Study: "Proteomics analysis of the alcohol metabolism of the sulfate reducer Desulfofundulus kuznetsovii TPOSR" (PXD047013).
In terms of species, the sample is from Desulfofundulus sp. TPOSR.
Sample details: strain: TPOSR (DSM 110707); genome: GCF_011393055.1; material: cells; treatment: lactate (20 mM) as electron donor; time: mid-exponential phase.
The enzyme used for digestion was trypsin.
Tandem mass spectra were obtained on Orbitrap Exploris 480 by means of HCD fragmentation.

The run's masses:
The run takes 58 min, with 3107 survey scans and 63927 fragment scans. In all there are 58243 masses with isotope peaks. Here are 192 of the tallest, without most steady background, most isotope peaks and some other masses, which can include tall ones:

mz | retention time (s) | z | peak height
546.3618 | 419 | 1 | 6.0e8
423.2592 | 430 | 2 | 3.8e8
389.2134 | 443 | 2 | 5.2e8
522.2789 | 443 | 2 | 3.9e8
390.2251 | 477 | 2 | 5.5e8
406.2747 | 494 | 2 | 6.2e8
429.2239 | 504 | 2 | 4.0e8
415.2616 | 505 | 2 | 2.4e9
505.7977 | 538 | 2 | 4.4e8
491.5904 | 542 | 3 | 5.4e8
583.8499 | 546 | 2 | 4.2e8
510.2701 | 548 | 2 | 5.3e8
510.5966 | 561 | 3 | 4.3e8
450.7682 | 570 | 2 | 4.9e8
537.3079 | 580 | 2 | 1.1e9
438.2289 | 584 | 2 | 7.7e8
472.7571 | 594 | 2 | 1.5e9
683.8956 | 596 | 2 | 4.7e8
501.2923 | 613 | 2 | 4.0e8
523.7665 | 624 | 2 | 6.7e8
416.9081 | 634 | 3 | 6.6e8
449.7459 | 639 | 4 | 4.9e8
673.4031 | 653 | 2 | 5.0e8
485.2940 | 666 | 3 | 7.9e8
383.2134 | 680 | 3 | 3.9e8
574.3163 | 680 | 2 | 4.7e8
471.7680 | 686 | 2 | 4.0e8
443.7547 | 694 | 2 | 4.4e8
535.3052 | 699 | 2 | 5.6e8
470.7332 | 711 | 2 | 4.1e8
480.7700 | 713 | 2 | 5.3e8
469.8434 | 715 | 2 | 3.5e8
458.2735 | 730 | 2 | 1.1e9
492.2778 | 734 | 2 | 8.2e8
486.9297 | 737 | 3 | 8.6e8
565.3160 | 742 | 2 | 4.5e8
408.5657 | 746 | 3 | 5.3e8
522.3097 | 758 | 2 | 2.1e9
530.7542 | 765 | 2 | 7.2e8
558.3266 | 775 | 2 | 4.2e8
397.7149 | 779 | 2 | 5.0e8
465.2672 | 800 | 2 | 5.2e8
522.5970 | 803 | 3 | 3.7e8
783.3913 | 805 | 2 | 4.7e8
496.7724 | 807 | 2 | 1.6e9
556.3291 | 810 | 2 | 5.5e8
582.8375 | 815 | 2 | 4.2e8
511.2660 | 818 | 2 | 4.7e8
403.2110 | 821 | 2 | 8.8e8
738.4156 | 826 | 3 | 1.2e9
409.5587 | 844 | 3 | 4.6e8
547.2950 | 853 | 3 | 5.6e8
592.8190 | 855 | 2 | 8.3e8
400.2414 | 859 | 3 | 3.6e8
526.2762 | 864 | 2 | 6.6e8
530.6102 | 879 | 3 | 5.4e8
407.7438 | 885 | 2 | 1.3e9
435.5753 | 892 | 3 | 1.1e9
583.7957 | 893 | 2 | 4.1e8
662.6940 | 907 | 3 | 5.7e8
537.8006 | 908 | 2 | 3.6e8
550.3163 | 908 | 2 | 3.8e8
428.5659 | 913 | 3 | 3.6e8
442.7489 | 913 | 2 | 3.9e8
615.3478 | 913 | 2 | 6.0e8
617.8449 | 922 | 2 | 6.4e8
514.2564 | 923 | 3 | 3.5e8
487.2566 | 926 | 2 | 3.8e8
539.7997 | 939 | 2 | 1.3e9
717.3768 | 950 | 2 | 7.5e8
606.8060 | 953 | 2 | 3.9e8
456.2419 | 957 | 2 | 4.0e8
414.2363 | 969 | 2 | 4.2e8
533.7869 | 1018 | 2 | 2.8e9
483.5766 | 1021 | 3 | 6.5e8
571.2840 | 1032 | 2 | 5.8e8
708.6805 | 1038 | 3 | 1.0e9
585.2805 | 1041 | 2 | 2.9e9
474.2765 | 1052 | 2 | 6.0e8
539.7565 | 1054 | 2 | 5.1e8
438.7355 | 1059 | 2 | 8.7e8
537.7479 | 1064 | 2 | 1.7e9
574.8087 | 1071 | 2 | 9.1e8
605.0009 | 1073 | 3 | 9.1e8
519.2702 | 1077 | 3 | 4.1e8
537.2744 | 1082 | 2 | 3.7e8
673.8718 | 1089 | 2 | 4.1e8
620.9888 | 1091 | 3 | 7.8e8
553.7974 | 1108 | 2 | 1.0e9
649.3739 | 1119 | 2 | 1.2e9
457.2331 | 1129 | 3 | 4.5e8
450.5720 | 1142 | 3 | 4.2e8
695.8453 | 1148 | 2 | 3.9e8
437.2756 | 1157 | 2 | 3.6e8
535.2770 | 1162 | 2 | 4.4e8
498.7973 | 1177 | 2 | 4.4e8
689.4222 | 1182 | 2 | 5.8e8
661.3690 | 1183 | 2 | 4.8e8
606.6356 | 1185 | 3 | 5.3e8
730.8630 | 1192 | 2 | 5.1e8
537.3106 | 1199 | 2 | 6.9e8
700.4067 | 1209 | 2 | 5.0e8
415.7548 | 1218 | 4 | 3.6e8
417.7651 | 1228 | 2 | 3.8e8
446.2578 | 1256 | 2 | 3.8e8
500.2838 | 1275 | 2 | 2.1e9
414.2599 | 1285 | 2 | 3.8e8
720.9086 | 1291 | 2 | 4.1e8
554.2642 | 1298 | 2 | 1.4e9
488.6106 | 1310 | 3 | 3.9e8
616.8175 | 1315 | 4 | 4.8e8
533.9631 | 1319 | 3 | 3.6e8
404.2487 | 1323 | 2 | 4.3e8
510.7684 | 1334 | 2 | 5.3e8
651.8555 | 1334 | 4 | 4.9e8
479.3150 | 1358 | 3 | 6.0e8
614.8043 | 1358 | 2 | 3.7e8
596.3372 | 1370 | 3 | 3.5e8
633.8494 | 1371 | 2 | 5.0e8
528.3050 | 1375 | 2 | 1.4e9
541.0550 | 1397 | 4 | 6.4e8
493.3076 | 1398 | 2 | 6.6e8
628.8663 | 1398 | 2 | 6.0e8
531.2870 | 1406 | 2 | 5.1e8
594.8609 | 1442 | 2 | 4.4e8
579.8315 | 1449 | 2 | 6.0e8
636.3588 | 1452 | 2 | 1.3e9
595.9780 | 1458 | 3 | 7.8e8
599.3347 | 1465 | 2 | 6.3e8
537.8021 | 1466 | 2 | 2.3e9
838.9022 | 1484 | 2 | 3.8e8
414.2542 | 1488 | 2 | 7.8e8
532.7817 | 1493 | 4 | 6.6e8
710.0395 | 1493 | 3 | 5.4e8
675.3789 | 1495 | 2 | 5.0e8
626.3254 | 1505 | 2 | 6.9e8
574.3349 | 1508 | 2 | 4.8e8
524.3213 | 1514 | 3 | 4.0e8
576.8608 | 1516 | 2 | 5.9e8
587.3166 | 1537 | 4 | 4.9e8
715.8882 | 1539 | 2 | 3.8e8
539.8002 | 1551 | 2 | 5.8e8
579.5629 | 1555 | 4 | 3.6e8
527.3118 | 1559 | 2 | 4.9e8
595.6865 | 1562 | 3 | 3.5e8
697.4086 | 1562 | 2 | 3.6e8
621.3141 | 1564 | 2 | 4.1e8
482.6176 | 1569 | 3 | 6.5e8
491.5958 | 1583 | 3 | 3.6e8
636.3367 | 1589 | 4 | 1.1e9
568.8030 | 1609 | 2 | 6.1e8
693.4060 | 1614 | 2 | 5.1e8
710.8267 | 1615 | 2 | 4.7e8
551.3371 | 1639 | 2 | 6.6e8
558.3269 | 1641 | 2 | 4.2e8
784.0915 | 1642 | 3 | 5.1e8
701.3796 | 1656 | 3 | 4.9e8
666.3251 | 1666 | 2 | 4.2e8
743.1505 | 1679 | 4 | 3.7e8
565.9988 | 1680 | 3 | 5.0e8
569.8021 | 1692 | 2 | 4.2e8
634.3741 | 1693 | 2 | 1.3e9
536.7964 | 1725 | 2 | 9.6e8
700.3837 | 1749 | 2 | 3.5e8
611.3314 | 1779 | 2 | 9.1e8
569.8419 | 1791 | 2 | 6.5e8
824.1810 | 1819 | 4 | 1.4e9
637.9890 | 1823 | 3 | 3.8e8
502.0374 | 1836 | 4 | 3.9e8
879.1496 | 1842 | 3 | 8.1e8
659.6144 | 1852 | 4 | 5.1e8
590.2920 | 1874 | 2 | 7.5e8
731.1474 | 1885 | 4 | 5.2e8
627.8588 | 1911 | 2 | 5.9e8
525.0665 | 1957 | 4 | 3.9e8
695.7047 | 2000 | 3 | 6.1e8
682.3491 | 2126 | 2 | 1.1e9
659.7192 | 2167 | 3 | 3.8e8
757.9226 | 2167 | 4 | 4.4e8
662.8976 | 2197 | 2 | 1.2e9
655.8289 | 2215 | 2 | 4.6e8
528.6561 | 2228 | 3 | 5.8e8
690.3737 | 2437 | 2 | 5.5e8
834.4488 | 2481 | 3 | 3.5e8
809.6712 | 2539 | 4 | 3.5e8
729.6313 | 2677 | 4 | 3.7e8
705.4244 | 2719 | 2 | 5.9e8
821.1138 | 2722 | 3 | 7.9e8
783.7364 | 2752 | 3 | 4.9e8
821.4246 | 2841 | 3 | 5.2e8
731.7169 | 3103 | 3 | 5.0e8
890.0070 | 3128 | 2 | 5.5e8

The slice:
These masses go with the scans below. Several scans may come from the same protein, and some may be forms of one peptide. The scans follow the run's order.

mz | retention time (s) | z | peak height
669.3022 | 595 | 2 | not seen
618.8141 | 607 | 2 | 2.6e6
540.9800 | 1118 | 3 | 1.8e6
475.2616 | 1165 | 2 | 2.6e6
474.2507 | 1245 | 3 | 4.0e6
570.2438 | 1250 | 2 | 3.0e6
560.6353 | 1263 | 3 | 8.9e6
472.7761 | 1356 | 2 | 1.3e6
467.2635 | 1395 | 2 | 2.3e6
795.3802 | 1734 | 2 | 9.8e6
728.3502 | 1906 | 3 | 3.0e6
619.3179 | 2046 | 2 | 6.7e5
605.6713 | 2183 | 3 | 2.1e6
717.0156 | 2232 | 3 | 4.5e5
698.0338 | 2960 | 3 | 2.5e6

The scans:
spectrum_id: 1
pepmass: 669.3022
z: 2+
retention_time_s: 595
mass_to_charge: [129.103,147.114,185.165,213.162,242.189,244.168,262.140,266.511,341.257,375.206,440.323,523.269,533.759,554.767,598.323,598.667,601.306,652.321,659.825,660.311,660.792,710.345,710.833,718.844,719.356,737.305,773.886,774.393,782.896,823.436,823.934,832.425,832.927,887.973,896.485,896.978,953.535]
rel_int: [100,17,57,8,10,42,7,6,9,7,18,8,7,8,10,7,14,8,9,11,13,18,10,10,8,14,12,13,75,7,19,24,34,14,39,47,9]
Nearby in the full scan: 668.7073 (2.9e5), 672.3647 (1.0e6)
Leading candidate: NDNHQQPEMPK
Match probability: 90%
Source protein: Peptidoglycan-N-acetylmuramic acid deacetylase (SAMN02745219_01656, A0A1M6G751, Desulfofundulus thermosubterraneus)
Annotated peaks: y1-H2O 129.103; y1 147.114; y2 244.168; y3 375.206; y9²⁺ 554.767; y5 601.306; p-NH3²⁺ 660.792; b6 737.305

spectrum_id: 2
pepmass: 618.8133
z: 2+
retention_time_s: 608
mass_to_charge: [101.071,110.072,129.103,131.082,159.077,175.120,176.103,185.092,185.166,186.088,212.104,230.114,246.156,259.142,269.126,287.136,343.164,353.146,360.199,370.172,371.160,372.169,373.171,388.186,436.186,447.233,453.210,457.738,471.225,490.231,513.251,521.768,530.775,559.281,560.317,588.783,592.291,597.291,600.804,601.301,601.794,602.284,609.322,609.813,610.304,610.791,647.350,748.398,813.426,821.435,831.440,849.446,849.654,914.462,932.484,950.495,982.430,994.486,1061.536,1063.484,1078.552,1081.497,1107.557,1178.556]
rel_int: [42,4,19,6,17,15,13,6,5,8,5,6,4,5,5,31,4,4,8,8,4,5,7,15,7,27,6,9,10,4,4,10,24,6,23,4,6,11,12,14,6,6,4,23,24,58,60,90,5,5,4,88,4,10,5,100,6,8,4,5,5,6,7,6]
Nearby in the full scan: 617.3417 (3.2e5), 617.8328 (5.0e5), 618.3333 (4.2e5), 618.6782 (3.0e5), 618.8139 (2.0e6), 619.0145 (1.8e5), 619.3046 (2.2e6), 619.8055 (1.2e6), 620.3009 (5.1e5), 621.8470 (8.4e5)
Leading candidate: TGQTTTSLSNAR
Match probability: 99%
Source protein: Peptidoglycan-N-acetylmuramic acid deacetylase (SAMN02745219_01656, A0A1M6G751, Desulfofundulus thermosubterraneus)
Annotated peaks: imm Q 101.071; a2 131.082; b2 159.077; y1 175.120; GQ internal 186.088; QT-H2O internal 212.104; QT internal 230.114; y2 246.156; a3 259.142; b3-H2O 269.126; b3 287.136; y3 360.199; b4-H2O 370.172; b4-NH3 371.160; b4 388.186; y4 447.233; b5-H2O 471.225; y10-H2O²⁺ 530.775; y11-H2O²⁺ 559.281; y5 560.317; p-H2O²⁺ 609.813; p-NH3²⁺ 610.304; y6 647.350; y7 748.398; y8-H2O 831.440; y8 849.446; y9-H2O 932.484; y9 950.495; y10-NH3 1061.536; y10 1078.552

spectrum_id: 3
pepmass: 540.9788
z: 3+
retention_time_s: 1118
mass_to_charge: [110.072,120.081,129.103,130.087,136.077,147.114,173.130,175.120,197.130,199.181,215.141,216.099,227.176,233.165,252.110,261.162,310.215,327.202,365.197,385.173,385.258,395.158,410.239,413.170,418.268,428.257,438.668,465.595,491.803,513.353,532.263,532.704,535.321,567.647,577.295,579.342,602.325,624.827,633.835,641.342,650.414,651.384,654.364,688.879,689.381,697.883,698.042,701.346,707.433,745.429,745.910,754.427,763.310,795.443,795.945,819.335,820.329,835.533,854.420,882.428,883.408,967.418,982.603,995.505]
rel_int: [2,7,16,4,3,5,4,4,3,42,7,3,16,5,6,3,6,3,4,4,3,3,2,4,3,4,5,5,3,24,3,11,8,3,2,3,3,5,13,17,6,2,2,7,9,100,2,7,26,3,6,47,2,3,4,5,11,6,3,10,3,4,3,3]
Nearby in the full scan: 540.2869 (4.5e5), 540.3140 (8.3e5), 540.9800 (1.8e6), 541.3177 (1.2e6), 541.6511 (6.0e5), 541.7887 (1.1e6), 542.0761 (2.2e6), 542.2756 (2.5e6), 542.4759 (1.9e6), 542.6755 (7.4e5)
Leading candidate: ILLDD(-18.01)SFKGHPLRK
Match probability: 45%
Other candidates: ILLD(-18.01)DSFKGHPLRK (prob. 45%)
Localization is not certain.
Source protein: NADH-quinone oxidoreductase subunit C (SAMN02745219_02981, A0A1M6KVJ9, Desulfofundulus thermosubterraneus)
Annotated peaks for the first candidate: imm H 110.072; imm F 120.081; y1-H2O 129.103; y1-NH3 130.087; y1 147.114; a2 199.181; b2 227.176; LDD(-18.01)S internal 413.170; y7²⁺ 418.268; y12³⁺ 465.595; y8²⁺ 491.803; y4 513.353; y9²⁺ 535.321; y11²⁺ 641.342; y5 650.414; y12-H2O²⁺ 688.879; y12-H2O²⁺ 13C 689.381; y12²⁺ 697.883; y6 707.433; y13-H2O²⁺ 745.429; y13-NH3²⁺ 745.910; y13²⁺ 754.427; y7 835.533; y8 982.603

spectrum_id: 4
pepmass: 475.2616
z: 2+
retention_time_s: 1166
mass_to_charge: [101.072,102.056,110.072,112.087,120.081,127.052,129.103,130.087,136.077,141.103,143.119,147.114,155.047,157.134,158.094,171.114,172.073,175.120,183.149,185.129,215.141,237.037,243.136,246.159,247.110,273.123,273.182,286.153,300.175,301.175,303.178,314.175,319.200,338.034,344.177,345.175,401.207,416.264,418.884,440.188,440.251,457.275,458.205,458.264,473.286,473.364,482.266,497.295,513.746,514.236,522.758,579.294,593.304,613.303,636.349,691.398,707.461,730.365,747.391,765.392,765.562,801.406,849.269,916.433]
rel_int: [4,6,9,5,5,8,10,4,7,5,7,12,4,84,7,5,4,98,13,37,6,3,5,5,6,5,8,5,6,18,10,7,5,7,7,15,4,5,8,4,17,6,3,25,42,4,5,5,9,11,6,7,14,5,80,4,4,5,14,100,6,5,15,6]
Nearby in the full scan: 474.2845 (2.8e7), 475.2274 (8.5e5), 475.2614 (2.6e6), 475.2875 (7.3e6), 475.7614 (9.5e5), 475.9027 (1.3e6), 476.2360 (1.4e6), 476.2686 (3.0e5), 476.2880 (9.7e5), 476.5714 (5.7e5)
Leading candidate: ALEYGLQR
Match probability: 99%
Source protein: Fic family protein (SAMN02745219_02034, A0A1M6HL72, Desulfofundulus thermosubterraneus)
Annotated peaks: imm Q 101.072; imm E 102.056; imm R-NH3 112.087; imm Y 136.077; GL-CO internal 143.119; a2 157.134; y1-NH3 158.094; GL internal 171.114; y1 175.120; b2 185.129; LE-CO internal 215.141; LE internal 243.136; y2-NH3 286.153; y2 303.178; b3 314.175; y3 416.264; y4 473.286; y5 636.349; y6 765.392

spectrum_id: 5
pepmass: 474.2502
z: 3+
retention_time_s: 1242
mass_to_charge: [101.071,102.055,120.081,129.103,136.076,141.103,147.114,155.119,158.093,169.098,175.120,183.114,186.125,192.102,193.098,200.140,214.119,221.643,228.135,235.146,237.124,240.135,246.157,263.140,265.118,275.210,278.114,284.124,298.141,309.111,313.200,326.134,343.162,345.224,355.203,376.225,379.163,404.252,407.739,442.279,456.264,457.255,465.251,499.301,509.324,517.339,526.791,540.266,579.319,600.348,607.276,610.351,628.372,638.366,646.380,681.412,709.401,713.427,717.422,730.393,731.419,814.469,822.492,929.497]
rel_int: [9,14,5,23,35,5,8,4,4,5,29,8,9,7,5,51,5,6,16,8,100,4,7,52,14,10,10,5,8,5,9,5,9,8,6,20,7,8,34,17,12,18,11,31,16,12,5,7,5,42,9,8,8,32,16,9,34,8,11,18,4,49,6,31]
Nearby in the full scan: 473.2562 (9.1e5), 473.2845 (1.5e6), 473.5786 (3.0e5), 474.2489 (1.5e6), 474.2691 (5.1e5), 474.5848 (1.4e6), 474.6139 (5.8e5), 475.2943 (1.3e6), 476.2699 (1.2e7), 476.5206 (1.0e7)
Leading candidate: TYNIDPAEIEKK
Match probability: 99%
Source protein: UDP-4-amino-4,6-dideoxy-N-acetyl-beta-L-altrosamine transaminase (SAMN02745219_01592, A0A1M6FXZ9, Desulfofundulus thermosubterraneus)
Annotated peaks: imm E 102.055; y1-H2O 129.103; imm Y 136.076; y1 147.114; a2 237.124; b2 265.118; y2 275.210; DPA internal 284.124; PAE internal 298.141; NID internal 343.162; b3 379.163; y3 404.252; y7²⁺ 407.739; y8²⁺ 465.251; y4 517.339; PAEIE internal 540.266; b5 607.276; y5-H2O 628.372; y5 646.380; y6 717.422; y7 814.469; y8 929.497

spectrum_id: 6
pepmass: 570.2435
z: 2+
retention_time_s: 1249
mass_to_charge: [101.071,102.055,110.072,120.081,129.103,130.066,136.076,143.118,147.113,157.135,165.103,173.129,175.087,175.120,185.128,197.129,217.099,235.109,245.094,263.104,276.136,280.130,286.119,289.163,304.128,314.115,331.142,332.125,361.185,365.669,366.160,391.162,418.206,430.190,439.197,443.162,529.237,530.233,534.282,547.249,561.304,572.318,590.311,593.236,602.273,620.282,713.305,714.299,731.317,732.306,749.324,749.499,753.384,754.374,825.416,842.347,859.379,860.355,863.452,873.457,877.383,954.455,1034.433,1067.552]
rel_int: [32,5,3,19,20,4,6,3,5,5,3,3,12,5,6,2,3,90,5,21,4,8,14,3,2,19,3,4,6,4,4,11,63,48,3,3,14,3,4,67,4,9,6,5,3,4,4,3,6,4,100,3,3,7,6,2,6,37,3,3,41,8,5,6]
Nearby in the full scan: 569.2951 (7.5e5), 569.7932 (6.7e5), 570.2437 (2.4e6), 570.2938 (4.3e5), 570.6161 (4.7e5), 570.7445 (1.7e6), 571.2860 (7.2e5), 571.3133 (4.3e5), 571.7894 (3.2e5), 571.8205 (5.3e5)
Leading candidate: DFQW(+15.99)EGGRE
Match probability: 90%
Source protein: NADH-quinone oxidoreductase subunit C (SAMN02745219_02981, A0A1M6KVJ9, Desulfofundulus thermosubterraneus)
Annotated peaks: imm Q 101.071; imm E 102.055; imm F 120.081; a2 235.109; b2-H2O 245.094; b2 263.104; FQ internal 276.136; W(+15.99)E-CO internal 304.128; W(+15.99)E-H2O internal 314.115; QW(+15.99) internal 331.142; W(+15.99)E internal 332.125; y3 361.185; y6-H2O²⁺ 366.160; b3 391.162; y4 418.206; y7-H2O²⁺ 430.190; y7²⁺ 439.197; y5-H2O 529.237; y5 547.249; b4 593.236; y6-H2O 731.317; y6 749.324; y7-H2O 859.379; y7-NH3 860.355; y7 877.383

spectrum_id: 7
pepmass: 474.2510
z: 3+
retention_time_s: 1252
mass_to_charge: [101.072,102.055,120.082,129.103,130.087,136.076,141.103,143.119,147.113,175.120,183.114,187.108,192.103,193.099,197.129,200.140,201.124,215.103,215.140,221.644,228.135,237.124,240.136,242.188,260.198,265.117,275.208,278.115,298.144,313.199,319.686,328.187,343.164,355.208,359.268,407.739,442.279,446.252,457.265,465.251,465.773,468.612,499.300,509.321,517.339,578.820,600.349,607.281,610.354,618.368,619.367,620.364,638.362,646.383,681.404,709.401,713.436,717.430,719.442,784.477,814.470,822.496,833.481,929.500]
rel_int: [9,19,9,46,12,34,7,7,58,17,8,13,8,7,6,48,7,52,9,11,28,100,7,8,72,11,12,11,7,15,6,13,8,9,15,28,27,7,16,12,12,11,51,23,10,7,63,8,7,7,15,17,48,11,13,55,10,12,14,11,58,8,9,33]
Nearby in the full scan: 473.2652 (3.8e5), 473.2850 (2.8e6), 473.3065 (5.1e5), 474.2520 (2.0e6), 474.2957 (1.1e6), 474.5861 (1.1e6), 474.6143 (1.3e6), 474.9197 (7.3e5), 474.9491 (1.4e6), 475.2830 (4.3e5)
The same precursor as scan 5 and at about the same time. The peaks in common include scan 5's y1, y2, y4, y5, y7, y7²⁺, y8 and y8²⁺.
Leading candidate: TYNIDPAEIEKK
Match probability: 99%
Source protein: UDP-4-amino-4,6-dideoxy-N-acetyl-beta-L-altrosamine transaminase (SAMN02745219_01592, A0A1M6FXZ9, Desulfofundulus thermosubterraneus)
Annotated peaks: imm E 102.055; y1-H2O 129.103; y1-NH3 130.087; imm Y 136.076; y1 147.113; a2 237.124; b2 265.117; y2 275.208; PAE internal 298.144; NID internal 343.164; y7²⁺ 407.739; y8²⁺ 465.251; y4 517.339; y10²⁺ 578.820; b5 607.281; y5 646.383; y7 814.470; y8 929.500

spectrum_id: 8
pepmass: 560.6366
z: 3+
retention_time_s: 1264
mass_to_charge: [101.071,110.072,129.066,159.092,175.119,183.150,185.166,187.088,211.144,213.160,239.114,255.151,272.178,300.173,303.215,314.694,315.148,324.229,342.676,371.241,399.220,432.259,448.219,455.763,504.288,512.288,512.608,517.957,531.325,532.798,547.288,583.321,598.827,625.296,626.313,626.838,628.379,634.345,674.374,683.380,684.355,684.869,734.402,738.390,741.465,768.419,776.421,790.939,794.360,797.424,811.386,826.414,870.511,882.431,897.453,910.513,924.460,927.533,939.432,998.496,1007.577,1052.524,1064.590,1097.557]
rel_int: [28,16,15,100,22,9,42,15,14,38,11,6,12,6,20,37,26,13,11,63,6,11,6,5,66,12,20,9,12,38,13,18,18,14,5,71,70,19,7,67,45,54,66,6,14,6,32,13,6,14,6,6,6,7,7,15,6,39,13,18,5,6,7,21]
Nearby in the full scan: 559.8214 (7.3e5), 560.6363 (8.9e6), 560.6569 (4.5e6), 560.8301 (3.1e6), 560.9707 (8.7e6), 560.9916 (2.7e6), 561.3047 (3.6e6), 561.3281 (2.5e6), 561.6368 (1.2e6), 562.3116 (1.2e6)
Leading candidate: unknown

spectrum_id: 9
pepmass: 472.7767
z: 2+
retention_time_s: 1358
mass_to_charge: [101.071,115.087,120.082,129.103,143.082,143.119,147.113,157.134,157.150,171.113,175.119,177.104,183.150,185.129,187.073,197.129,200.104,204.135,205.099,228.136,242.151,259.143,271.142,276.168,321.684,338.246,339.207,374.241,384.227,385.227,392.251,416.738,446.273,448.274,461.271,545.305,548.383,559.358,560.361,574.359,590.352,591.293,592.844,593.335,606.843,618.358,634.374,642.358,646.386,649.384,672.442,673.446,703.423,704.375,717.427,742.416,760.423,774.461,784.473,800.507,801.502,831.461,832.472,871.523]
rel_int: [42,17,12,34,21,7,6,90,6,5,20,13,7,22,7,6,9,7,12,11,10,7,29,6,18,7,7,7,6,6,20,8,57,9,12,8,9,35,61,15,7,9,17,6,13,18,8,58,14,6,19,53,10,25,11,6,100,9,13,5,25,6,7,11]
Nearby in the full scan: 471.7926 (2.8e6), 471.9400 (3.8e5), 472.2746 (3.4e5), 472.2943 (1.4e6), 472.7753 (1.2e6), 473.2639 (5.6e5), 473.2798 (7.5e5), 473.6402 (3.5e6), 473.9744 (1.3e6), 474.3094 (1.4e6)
Leading candidate: AIGELSGLGK
Match probability: 99%
Source protein: Fic family protein (SAMN02745219_02034, A0A1M6HL72, Desulfofundulus thermosubterraneus)
Annotated peaks: y1-H2O 129.103; y1 147.113; a2 157.134; b2 185.129; y2 204.135; GLG internal 228.136; b3 242.151; y4 374.241; y5 461.271; y6 574.359; y8-H2O 742.416; y8 760.423
Apparently also in the isolation window: AAQLLGITR (2+), giving b2 143.082; y1 175.119; b3 271.142; y2 276.168; b4 384.227; y4 446.273; y5 559.358; y6 672.442; y7 800.507

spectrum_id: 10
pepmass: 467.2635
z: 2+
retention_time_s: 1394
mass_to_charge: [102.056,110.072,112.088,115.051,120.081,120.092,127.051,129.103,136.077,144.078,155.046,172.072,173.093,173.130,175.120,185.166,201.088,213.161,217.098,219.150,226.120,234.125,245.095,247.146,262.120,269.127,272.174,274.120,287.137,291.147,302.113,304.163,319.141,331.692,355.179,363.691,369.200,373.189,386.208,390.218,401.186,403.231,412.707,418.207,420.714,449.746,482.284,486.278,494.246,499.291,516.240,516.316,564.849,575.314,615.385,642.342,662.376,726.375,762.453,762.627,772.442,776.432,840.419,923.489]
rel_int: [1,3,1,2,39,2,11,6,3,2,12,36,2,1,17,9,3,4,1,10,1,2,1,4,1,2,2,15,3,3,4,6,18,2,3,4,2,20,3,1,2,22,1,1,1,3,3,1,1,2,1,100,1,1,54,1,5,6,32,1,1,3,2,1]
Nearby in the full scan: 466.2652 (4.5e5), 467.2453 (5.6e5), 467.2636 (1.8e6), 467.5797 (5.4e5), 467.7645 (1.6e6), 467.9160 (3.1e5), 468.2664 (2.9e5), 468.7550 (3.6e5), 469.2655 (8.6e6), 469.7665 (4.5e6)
Leading candidate: GNFVLVER
Match probability: 99%
Source protein: Pyruvate-formate lyase-activating enzyme (SAMN02745219_02035, A0A1M6HLA4, Desulfofundulus thermosubterraneus)
Annotated peaks: imm E 102.056; imm R-NH3 112.088; imm F 120.081; a2 144.078; b2-NH3 155.046; b2 172.072; y1 175.120; FV-CO internal 219.150; NF-CO internal 234.125; FV internal 247.146; NF internal 262.120; y2-NH3 287.137; a3 291.147; b3-NH3 302.113; y2 304.163; b3 319.141; y3-NH3 386.208; a4 390.218; b4-NH3 401.186; y3 403.231; b4 418.207; y4-NH3 499.291; y4 516.316; y5 615.385; y6 762.453
Apparently also in the isolation window: VLAEFNPM(+15.99)LGHR (3+), giving b2 213.161; y3 369.200; y4 482.284; y6 726.375; y7 840.419

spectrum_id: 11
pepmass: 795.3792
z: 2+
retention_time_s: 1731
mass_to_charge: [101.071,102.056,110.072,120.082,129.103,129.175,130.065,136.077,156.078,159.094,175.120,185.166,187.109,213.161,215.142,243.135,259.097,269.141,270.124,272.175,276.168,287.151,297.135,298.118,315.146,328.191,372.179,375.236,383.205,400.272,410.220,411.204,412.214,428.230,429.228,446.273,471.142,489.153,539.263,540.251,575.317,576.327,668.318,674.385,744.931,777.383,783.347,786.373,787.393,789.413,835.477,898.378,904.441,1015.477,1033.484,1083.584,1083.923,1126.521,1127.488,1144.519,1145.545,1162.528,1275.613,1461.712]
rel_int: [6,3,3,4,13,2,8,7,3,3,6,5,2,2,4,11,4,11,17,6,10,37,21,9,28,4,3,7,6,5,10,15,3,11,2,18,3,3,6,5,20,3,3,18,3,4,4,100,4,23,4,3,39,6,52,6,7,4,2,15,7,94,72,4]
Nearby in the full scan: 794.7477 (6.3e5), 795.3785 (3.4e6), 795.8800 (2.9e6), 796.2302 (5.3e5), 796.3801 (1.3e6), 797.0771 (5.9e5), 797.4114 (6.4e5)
Leading candidate: QWIEEDDVEAVTR
Match probability: 99%
Source protein: UDP-4-amino-4,6-dideoxy-N-acetyl-beta-L-altrosamine transaminase (SAMN02745219_01592, A0A1M6FXZ9, Desulfofundulus thermosubterraneus)
Annotated peaks: a1 101.071; imm E 102.056; imm W 159.094; y1 175.120; IE-CO internal 215.142; IE internal 243.135; y2 276.168; a2 287.151; b2-H2O 297.135; b2-NH3 298.118; b2 315.146; IEE internal 372.179; y3 375.236; b3-H2O 410.220; b3-NH3 411.204; b3 428.230; y4 446.273; b4-H2O 539.263; b4-NH3 540.251; y5 575.317; y6 674.385; p-H2O²⁺ 786.373; y7 789.413; y8 904.441; y9-H2O 1015.477; y9 1033.484; y10-H2O 1144.519; y10 1162.528; y11 1275.613

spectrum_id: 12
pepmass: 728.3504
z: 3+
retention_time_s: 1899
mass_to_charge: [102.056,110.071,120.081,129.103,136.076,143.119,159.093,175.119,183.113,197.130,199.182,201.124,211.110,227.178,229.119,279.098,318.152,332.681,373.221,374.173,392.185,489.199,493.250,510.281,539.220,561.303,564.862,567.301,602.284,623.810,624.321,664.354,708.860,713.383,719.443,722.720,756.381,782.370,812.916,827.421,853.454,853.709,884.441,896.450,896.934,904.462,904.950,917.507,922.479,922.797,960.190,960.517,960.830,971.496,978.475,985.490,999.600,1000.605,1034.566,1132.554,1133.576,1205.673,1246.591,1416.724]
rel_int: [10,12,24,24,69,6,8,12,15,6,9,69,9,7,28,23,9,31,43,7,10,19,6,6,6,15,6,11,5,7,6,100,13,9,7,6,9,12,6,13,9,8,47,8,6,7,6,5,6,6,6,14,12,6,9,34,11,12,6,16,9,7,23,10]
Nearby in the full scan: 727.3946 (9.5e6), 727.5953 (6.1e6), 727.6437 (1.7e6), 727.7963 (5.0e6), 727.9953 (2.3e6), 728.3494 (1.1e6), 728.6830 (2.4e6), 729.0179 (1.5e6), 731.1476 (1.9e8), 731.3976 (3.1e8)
Leading candidate: EVYDLM(+15.99)GINFTGYPGHPTR
Match probability: 99%
Source protein: NADH-quinone oxidoreductase subunit C (SAMN02745219_02981, A0A1M6KVJ9, Desulfofundulus thermosubterraneus)
Annotated peaks: a1 102.056; imm H 110.071; imm F 120.081; imm Y 136.076; y1 175.119; a2 201.124; b2-H2O 211.110; b2 229.119; YD internal 279.098; LM(+15.99)G internal 318.152; y6²⁺ 332.681; y3 373.221; b3-H2O 374.173; b3 392.185; b4-H2O 489.199; y9²⁺ 493.250; y4 510.281; YDLM(+15.99) internal 539.220; y5 567.301; b5-H2O 602.284; y11²⁺ 623.810; y6 664.354; y13²⁺ 708.860; y14²⁺ 782.370; y7 827.421; y8 884.441; y9 985.490; y10 1132.554; y11 1246.591; y13 1416.724

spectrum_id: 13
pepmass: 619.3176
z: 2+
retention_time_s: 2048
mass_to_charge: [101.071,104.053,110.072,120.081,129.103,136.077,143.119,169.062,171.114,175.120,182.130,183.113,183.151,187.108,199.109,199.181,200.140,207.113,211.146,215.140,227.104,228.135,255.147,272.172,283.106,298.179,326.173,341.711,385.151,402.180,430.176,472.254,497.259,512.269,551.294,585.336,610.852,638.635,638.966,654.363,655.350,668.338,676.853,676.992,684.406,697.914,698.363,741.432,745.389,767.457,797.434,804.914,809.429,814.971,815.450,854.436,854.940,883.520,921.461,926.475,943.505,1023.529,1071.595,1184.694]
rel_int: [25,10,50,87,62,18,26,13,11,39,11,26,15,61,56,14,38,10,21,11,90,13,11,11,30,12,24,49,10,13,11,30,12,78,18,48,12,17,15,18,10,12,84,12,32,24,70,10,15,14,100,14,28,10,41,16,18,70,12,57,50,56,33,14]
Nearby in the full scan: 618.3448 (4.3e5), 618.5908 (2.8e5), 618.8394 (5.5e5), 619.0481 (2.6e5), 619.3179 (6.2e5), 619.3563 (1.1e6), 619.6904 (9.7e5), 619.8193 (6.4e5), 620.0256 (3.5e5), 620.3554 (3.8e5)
Leading candidate: DVPEVFNYVR
Match probability: 99%
Source protein: Fic family protein (SAMN02745219_02034, A0A1M6HL72, Desulfofundulus thermosubterraneus)
Annotated peaks: imm F 120.081; imm Y 136.077; y1 175.120; a2 187.108; VPE internal 326.173; y8²⁺ 512.269; y4 551.294; y5 698.363; y6 797.434; y7 926.475; y8 1023.529
Apparently also in the isolation window: QVFSPIIKQMVIEAPR (3+), giving b2 228.135; y2 272.172; y4 472.254; y5 585.336; y6 684.406; y7 815.450; y8 943.505; y9 1071.595

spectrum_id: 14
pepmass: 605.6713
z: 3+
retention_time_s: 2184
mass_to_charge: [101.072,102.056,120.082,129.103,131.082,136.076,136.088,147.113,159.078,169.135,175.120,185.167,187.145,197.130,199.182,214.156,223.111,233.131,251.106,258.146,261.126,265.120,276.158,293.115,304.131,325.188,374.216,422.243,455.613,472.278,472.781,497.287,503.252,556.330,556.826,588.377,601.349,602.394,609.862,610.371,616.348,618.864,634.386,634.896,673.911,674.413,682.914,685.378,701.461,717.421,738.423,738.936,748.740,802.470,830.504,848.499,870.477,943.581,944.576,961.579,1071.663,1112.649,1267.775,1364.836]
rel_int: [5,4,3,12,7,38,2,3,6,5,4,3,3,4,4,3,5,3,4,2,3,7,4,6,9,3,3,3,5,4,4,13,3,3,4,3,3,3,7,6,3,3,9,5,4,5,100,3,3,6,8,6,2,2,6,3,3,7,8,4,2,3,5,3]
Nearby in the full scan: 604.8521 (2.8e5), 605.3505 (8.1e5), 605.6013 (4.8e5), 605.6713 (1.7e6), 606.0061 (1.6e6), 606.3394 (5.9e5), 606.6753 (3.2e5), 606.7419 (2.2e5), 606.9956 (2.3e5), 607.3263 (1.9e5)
Leading candidate: ASYEPPVQLLEALKEK
Match probability: 99%
Source protein: NADH-quinone oxidoreductase subunit C (SAMN02745219_02981, A0A1M6KVJ9, Desulfofundulus thermosubterraneus)
Annotated peaks: imm Q 101.072; imm E 102.056; y1-H2O 129.103; a2 131.082; imm Y 136.076; y1 147.113; b2 159.078; PV-CO internal 169.135; PV internal 197.130; SY-CO internal 223.111; SY internal 251.106; y2-H2O 258.146; YE-CO internal 265.120; y2 276.158; YE internal 293.115; b3-H2O 304.131; PVQ internal 325.188; PPVQ internal 422.243; y5 588.377; y11²⁺ 634.386; y12-H2O²⁺ 673.911; y12-H2O²⁺ 13C 674.413; y12²⁺ 682.914; y6 717.421; y7 830.504; y8 943.581; y8 13C 944.576; y11 1267.775; y12 1364.836

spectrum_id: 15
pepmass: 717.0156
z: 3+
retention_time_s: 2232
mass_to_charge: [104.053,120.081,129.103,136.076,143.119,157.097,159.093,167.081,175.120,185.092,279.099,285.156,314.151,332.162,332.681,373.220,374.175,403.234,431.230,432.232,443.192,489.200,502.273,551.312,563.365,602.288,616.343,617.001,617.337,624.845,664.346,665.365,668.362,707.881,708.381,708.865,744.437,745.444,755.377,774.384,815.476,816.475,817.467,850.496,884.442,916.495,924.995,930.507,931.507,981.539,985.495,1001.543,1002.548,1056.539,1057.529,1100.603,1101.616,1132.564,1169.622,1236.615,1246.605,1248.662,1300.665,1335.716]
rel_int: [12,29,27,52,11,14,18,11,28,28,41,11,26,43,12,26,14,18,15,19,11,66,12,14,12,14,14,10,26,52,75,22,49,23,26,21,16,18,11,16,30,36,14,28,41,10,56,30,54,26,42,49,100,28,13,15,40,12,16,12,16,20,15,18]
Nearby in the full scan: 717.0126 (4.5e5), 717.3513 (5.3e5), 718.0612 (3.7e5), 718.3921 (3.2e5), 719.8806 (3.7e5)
Relative to scan 12, the neutral mass is about 34.00 Da lighter. Shared peaks include scan 12's y3, y6, y6²⁺, y8, y9, y10, y11 and y13²⁺.
Leading candidate: (-18.01)-EVYDLMGINFTGYPGHPTR
Match probability: 75%
Source protein: NADH-quinone oxidoreductase subunit C (SAMN02745219_02981, A0A1M6KVJ9, Desulfofundulus thermosubterraneus), if the peptide is right
Annotated peaks: imm M 104.053; imm F 120.081; imm Y 136.076; y1 175.120; GIN internal 285.156; y6²⁺ 332.681; y3 373.220; b3 374.175; b4 489.200; b5 602.288; y6 664.346; y13²⁺ 708.865; y14²⁺ 774.384; y8 884.442; y9 985.495; y10 1132.564; y11 1246.605

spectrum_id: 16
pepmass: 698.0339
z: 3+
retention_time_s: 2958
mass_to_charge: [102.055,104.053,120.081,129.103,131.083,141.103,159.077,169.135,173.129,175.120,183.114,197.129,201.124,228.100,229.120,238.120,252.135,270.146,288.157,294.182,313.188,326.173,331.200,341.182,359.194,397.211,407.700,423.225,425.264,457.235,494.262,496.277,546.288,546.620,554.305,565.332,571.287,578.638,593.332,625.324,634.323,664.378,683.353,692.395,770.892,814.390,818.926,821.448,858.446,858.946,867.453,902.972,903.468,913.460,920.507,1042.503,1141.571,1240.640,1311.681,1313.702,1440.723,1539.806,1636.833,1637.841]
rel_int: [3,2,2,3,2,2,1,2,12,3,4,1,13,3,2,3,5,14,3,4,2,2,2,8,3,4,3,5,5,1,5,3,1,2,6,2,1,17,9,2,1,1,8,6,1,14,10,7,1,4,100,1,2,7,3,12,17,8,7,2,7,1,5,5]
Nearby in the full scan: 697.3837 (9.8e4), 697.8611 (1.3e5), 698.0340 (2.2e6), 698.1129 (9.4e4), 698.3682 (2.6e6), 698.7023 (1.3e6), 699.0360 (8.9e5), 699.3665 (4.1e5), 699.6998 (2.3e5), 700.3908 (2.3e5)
Leading candidate: ISSAPPVEAVVEVMEEHLR
Match probability: 99%
Source protein: Pyruvate-formate lyase-activating enzyme (SAMN02745219_02035, A0A1M6HLA4, Desulfofundulus thermosubterraneus)
Annotated peaks: imm E 102.055; imm M 104.053; SA-CO internal 131.083; SA internal 159.077; PV-CO internal 169.135; a2 173.129; y1 175.120; b2-H2O 183.114; PV internal 197.129; b2 201.124; VE internal 229.120; b3-H2O 270.146; b3 288.157; PPV internal 294.182; PVE internal 326.173; a4 331.200; b4-H2O 341.182; b4 359.194; PVEA internal 397.211; y6²⁺ 407.700; PPVE internal 423.225; y3 425.264; y7²⁺ 457.235; PPVEA internal 494.262; PVEAV internal 496.277; y4 554.305; y9²⁺ 571.287; PPVEAV internal 593.332; y5 683.353; y6 814.390; y14²⁺ 818.926; y15-H2O²⁺ 858.446; y15-NH3²⁺ 858.946; y15²⁺ 867.453; y16²⁺ 902.972; y16²⁺ 13C 903.468; y7 913.460; y8 1042.503; y9 1141.571; y10 1240.640; y11 1311.681; y12 1440.723; y14 1636.833; y14 13C 1637.841

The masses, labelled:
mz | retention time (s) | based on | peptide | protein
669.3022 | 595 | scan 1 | NDNHQQPEMPK | Peptidoglycan-N-acetylmuramic acid deacetylase (A0A1M6G751)
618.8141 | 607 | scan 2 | TGQTTTSLSNAR | Peptidoglycan-N-acetylmuramic acid deacetylase (A0A1M6G751)
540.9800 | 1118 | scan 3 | ILLDD(-18.01)SFKGHPLRK (site uncertain) | NADH-quinone oxidoreductase subunit C (A0A1M6KVJ9)
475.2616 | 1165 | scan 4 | ALEYGLQR | Fic family protein (A0A1M6HL72)
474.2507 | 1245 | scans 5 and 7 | TYNIDPAEIEKK | UDP-4-amino-4,6-dideoxy-N-acetyl-beta-L-altrosamine transaminase (A0A1M6FXZ9)
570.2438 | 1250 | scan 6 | DFQW(+15.99)EGGRE | NADH-quinone oxidoreductase subunit C (A0A1M6KVJ9)
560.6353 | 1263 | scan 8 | unassigned | -
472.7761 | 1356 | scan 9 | AIGELSGLGK | Fic family protein (A0A1M6HL72)
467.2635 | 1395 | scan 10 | GNFVLVER | Pyruvate-formate lyase-activating enzyme (A0A1M6HLA4)
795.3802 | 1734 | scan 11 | QWIEEDDVEAVTR | UDP-4-amino-4,6-dideoxy-N-acetyl-beta-L-altrosamine transaminase (A0A1M6FXZ9)
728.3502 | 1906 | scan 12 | EVYDLM(+15.99)GINFTGYPGHPTR | NADH-quinone oxidoreductase subunit C (A0A1M6KVJ9)
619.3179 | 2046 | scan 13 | DVPEVFNYVR | Fic family protein (A0A1M6HL72)
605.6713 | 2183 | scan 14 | ASYEPPVQLLEALKEK | NADH-quinone oxidoreductase subunit C (A0A1M6KVJ9)
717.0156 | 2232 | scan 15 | (-18.01)-EVYDLMGINFTGYPGHPTR (uncertain) | NADH-quinone oxidoreductase subunit C (A0A1M6KVJ9), if the peptide is right
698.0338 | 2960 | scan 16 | ISSAPPVEAVVEVMEEHLR | Pyruvate-formate lyase-activating enzyme (A0A1M6HLA4)

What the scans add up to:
- Scans 1 and 2: 2 peptides of Peptidoglycan-N-acetylmuramic acid deacetylase (SAMN02745219_01656, A0A1M6G751, Desulfofundulus thermosubterraneus). These scans cover residues 86-97 and 105-115 of its 324 residues.
- Scans 3, 6, 12 and 14: 4 peptides of NADH-quinone oxidoreductase subunit C (SAMN02745219_02981, A0A1M6KVJ9, Desulfofundulus thermosubterraneus). These scans cover residues 2-17 and 111-152 of its 152 residues. Scan 15 may belong here too.
- Scans 4, 9 and 13: 3 peptides of Fic family protein (SAMN02745219_02034, A0A1M6HL72, Desulfofundulus thermosubterraneus). These scans cover residues 48-57 and 110-127 of its 393 residues.
- Scans 5, 7 and 11: 2 peptides of UDP-4-amino-4,6-dideoxy-N-acetyl-beta-L-altrosamine transaminase (SAMN02745219_01592, A0A1M6FXZ9, Desulfofundulus thermosubterraneus). These scans cover residues 31-43 and 127-138 of its 411 residues.
- Scans 10 and 16: 2 peptides of Pyruvate-formate lyase-activating enzyme (SAMN02745219_02035, A0A1M6HLA4, Desulfofundulus thermosubterraneus). These scans cover residues 61-68 and 213-231 of its 414 residues.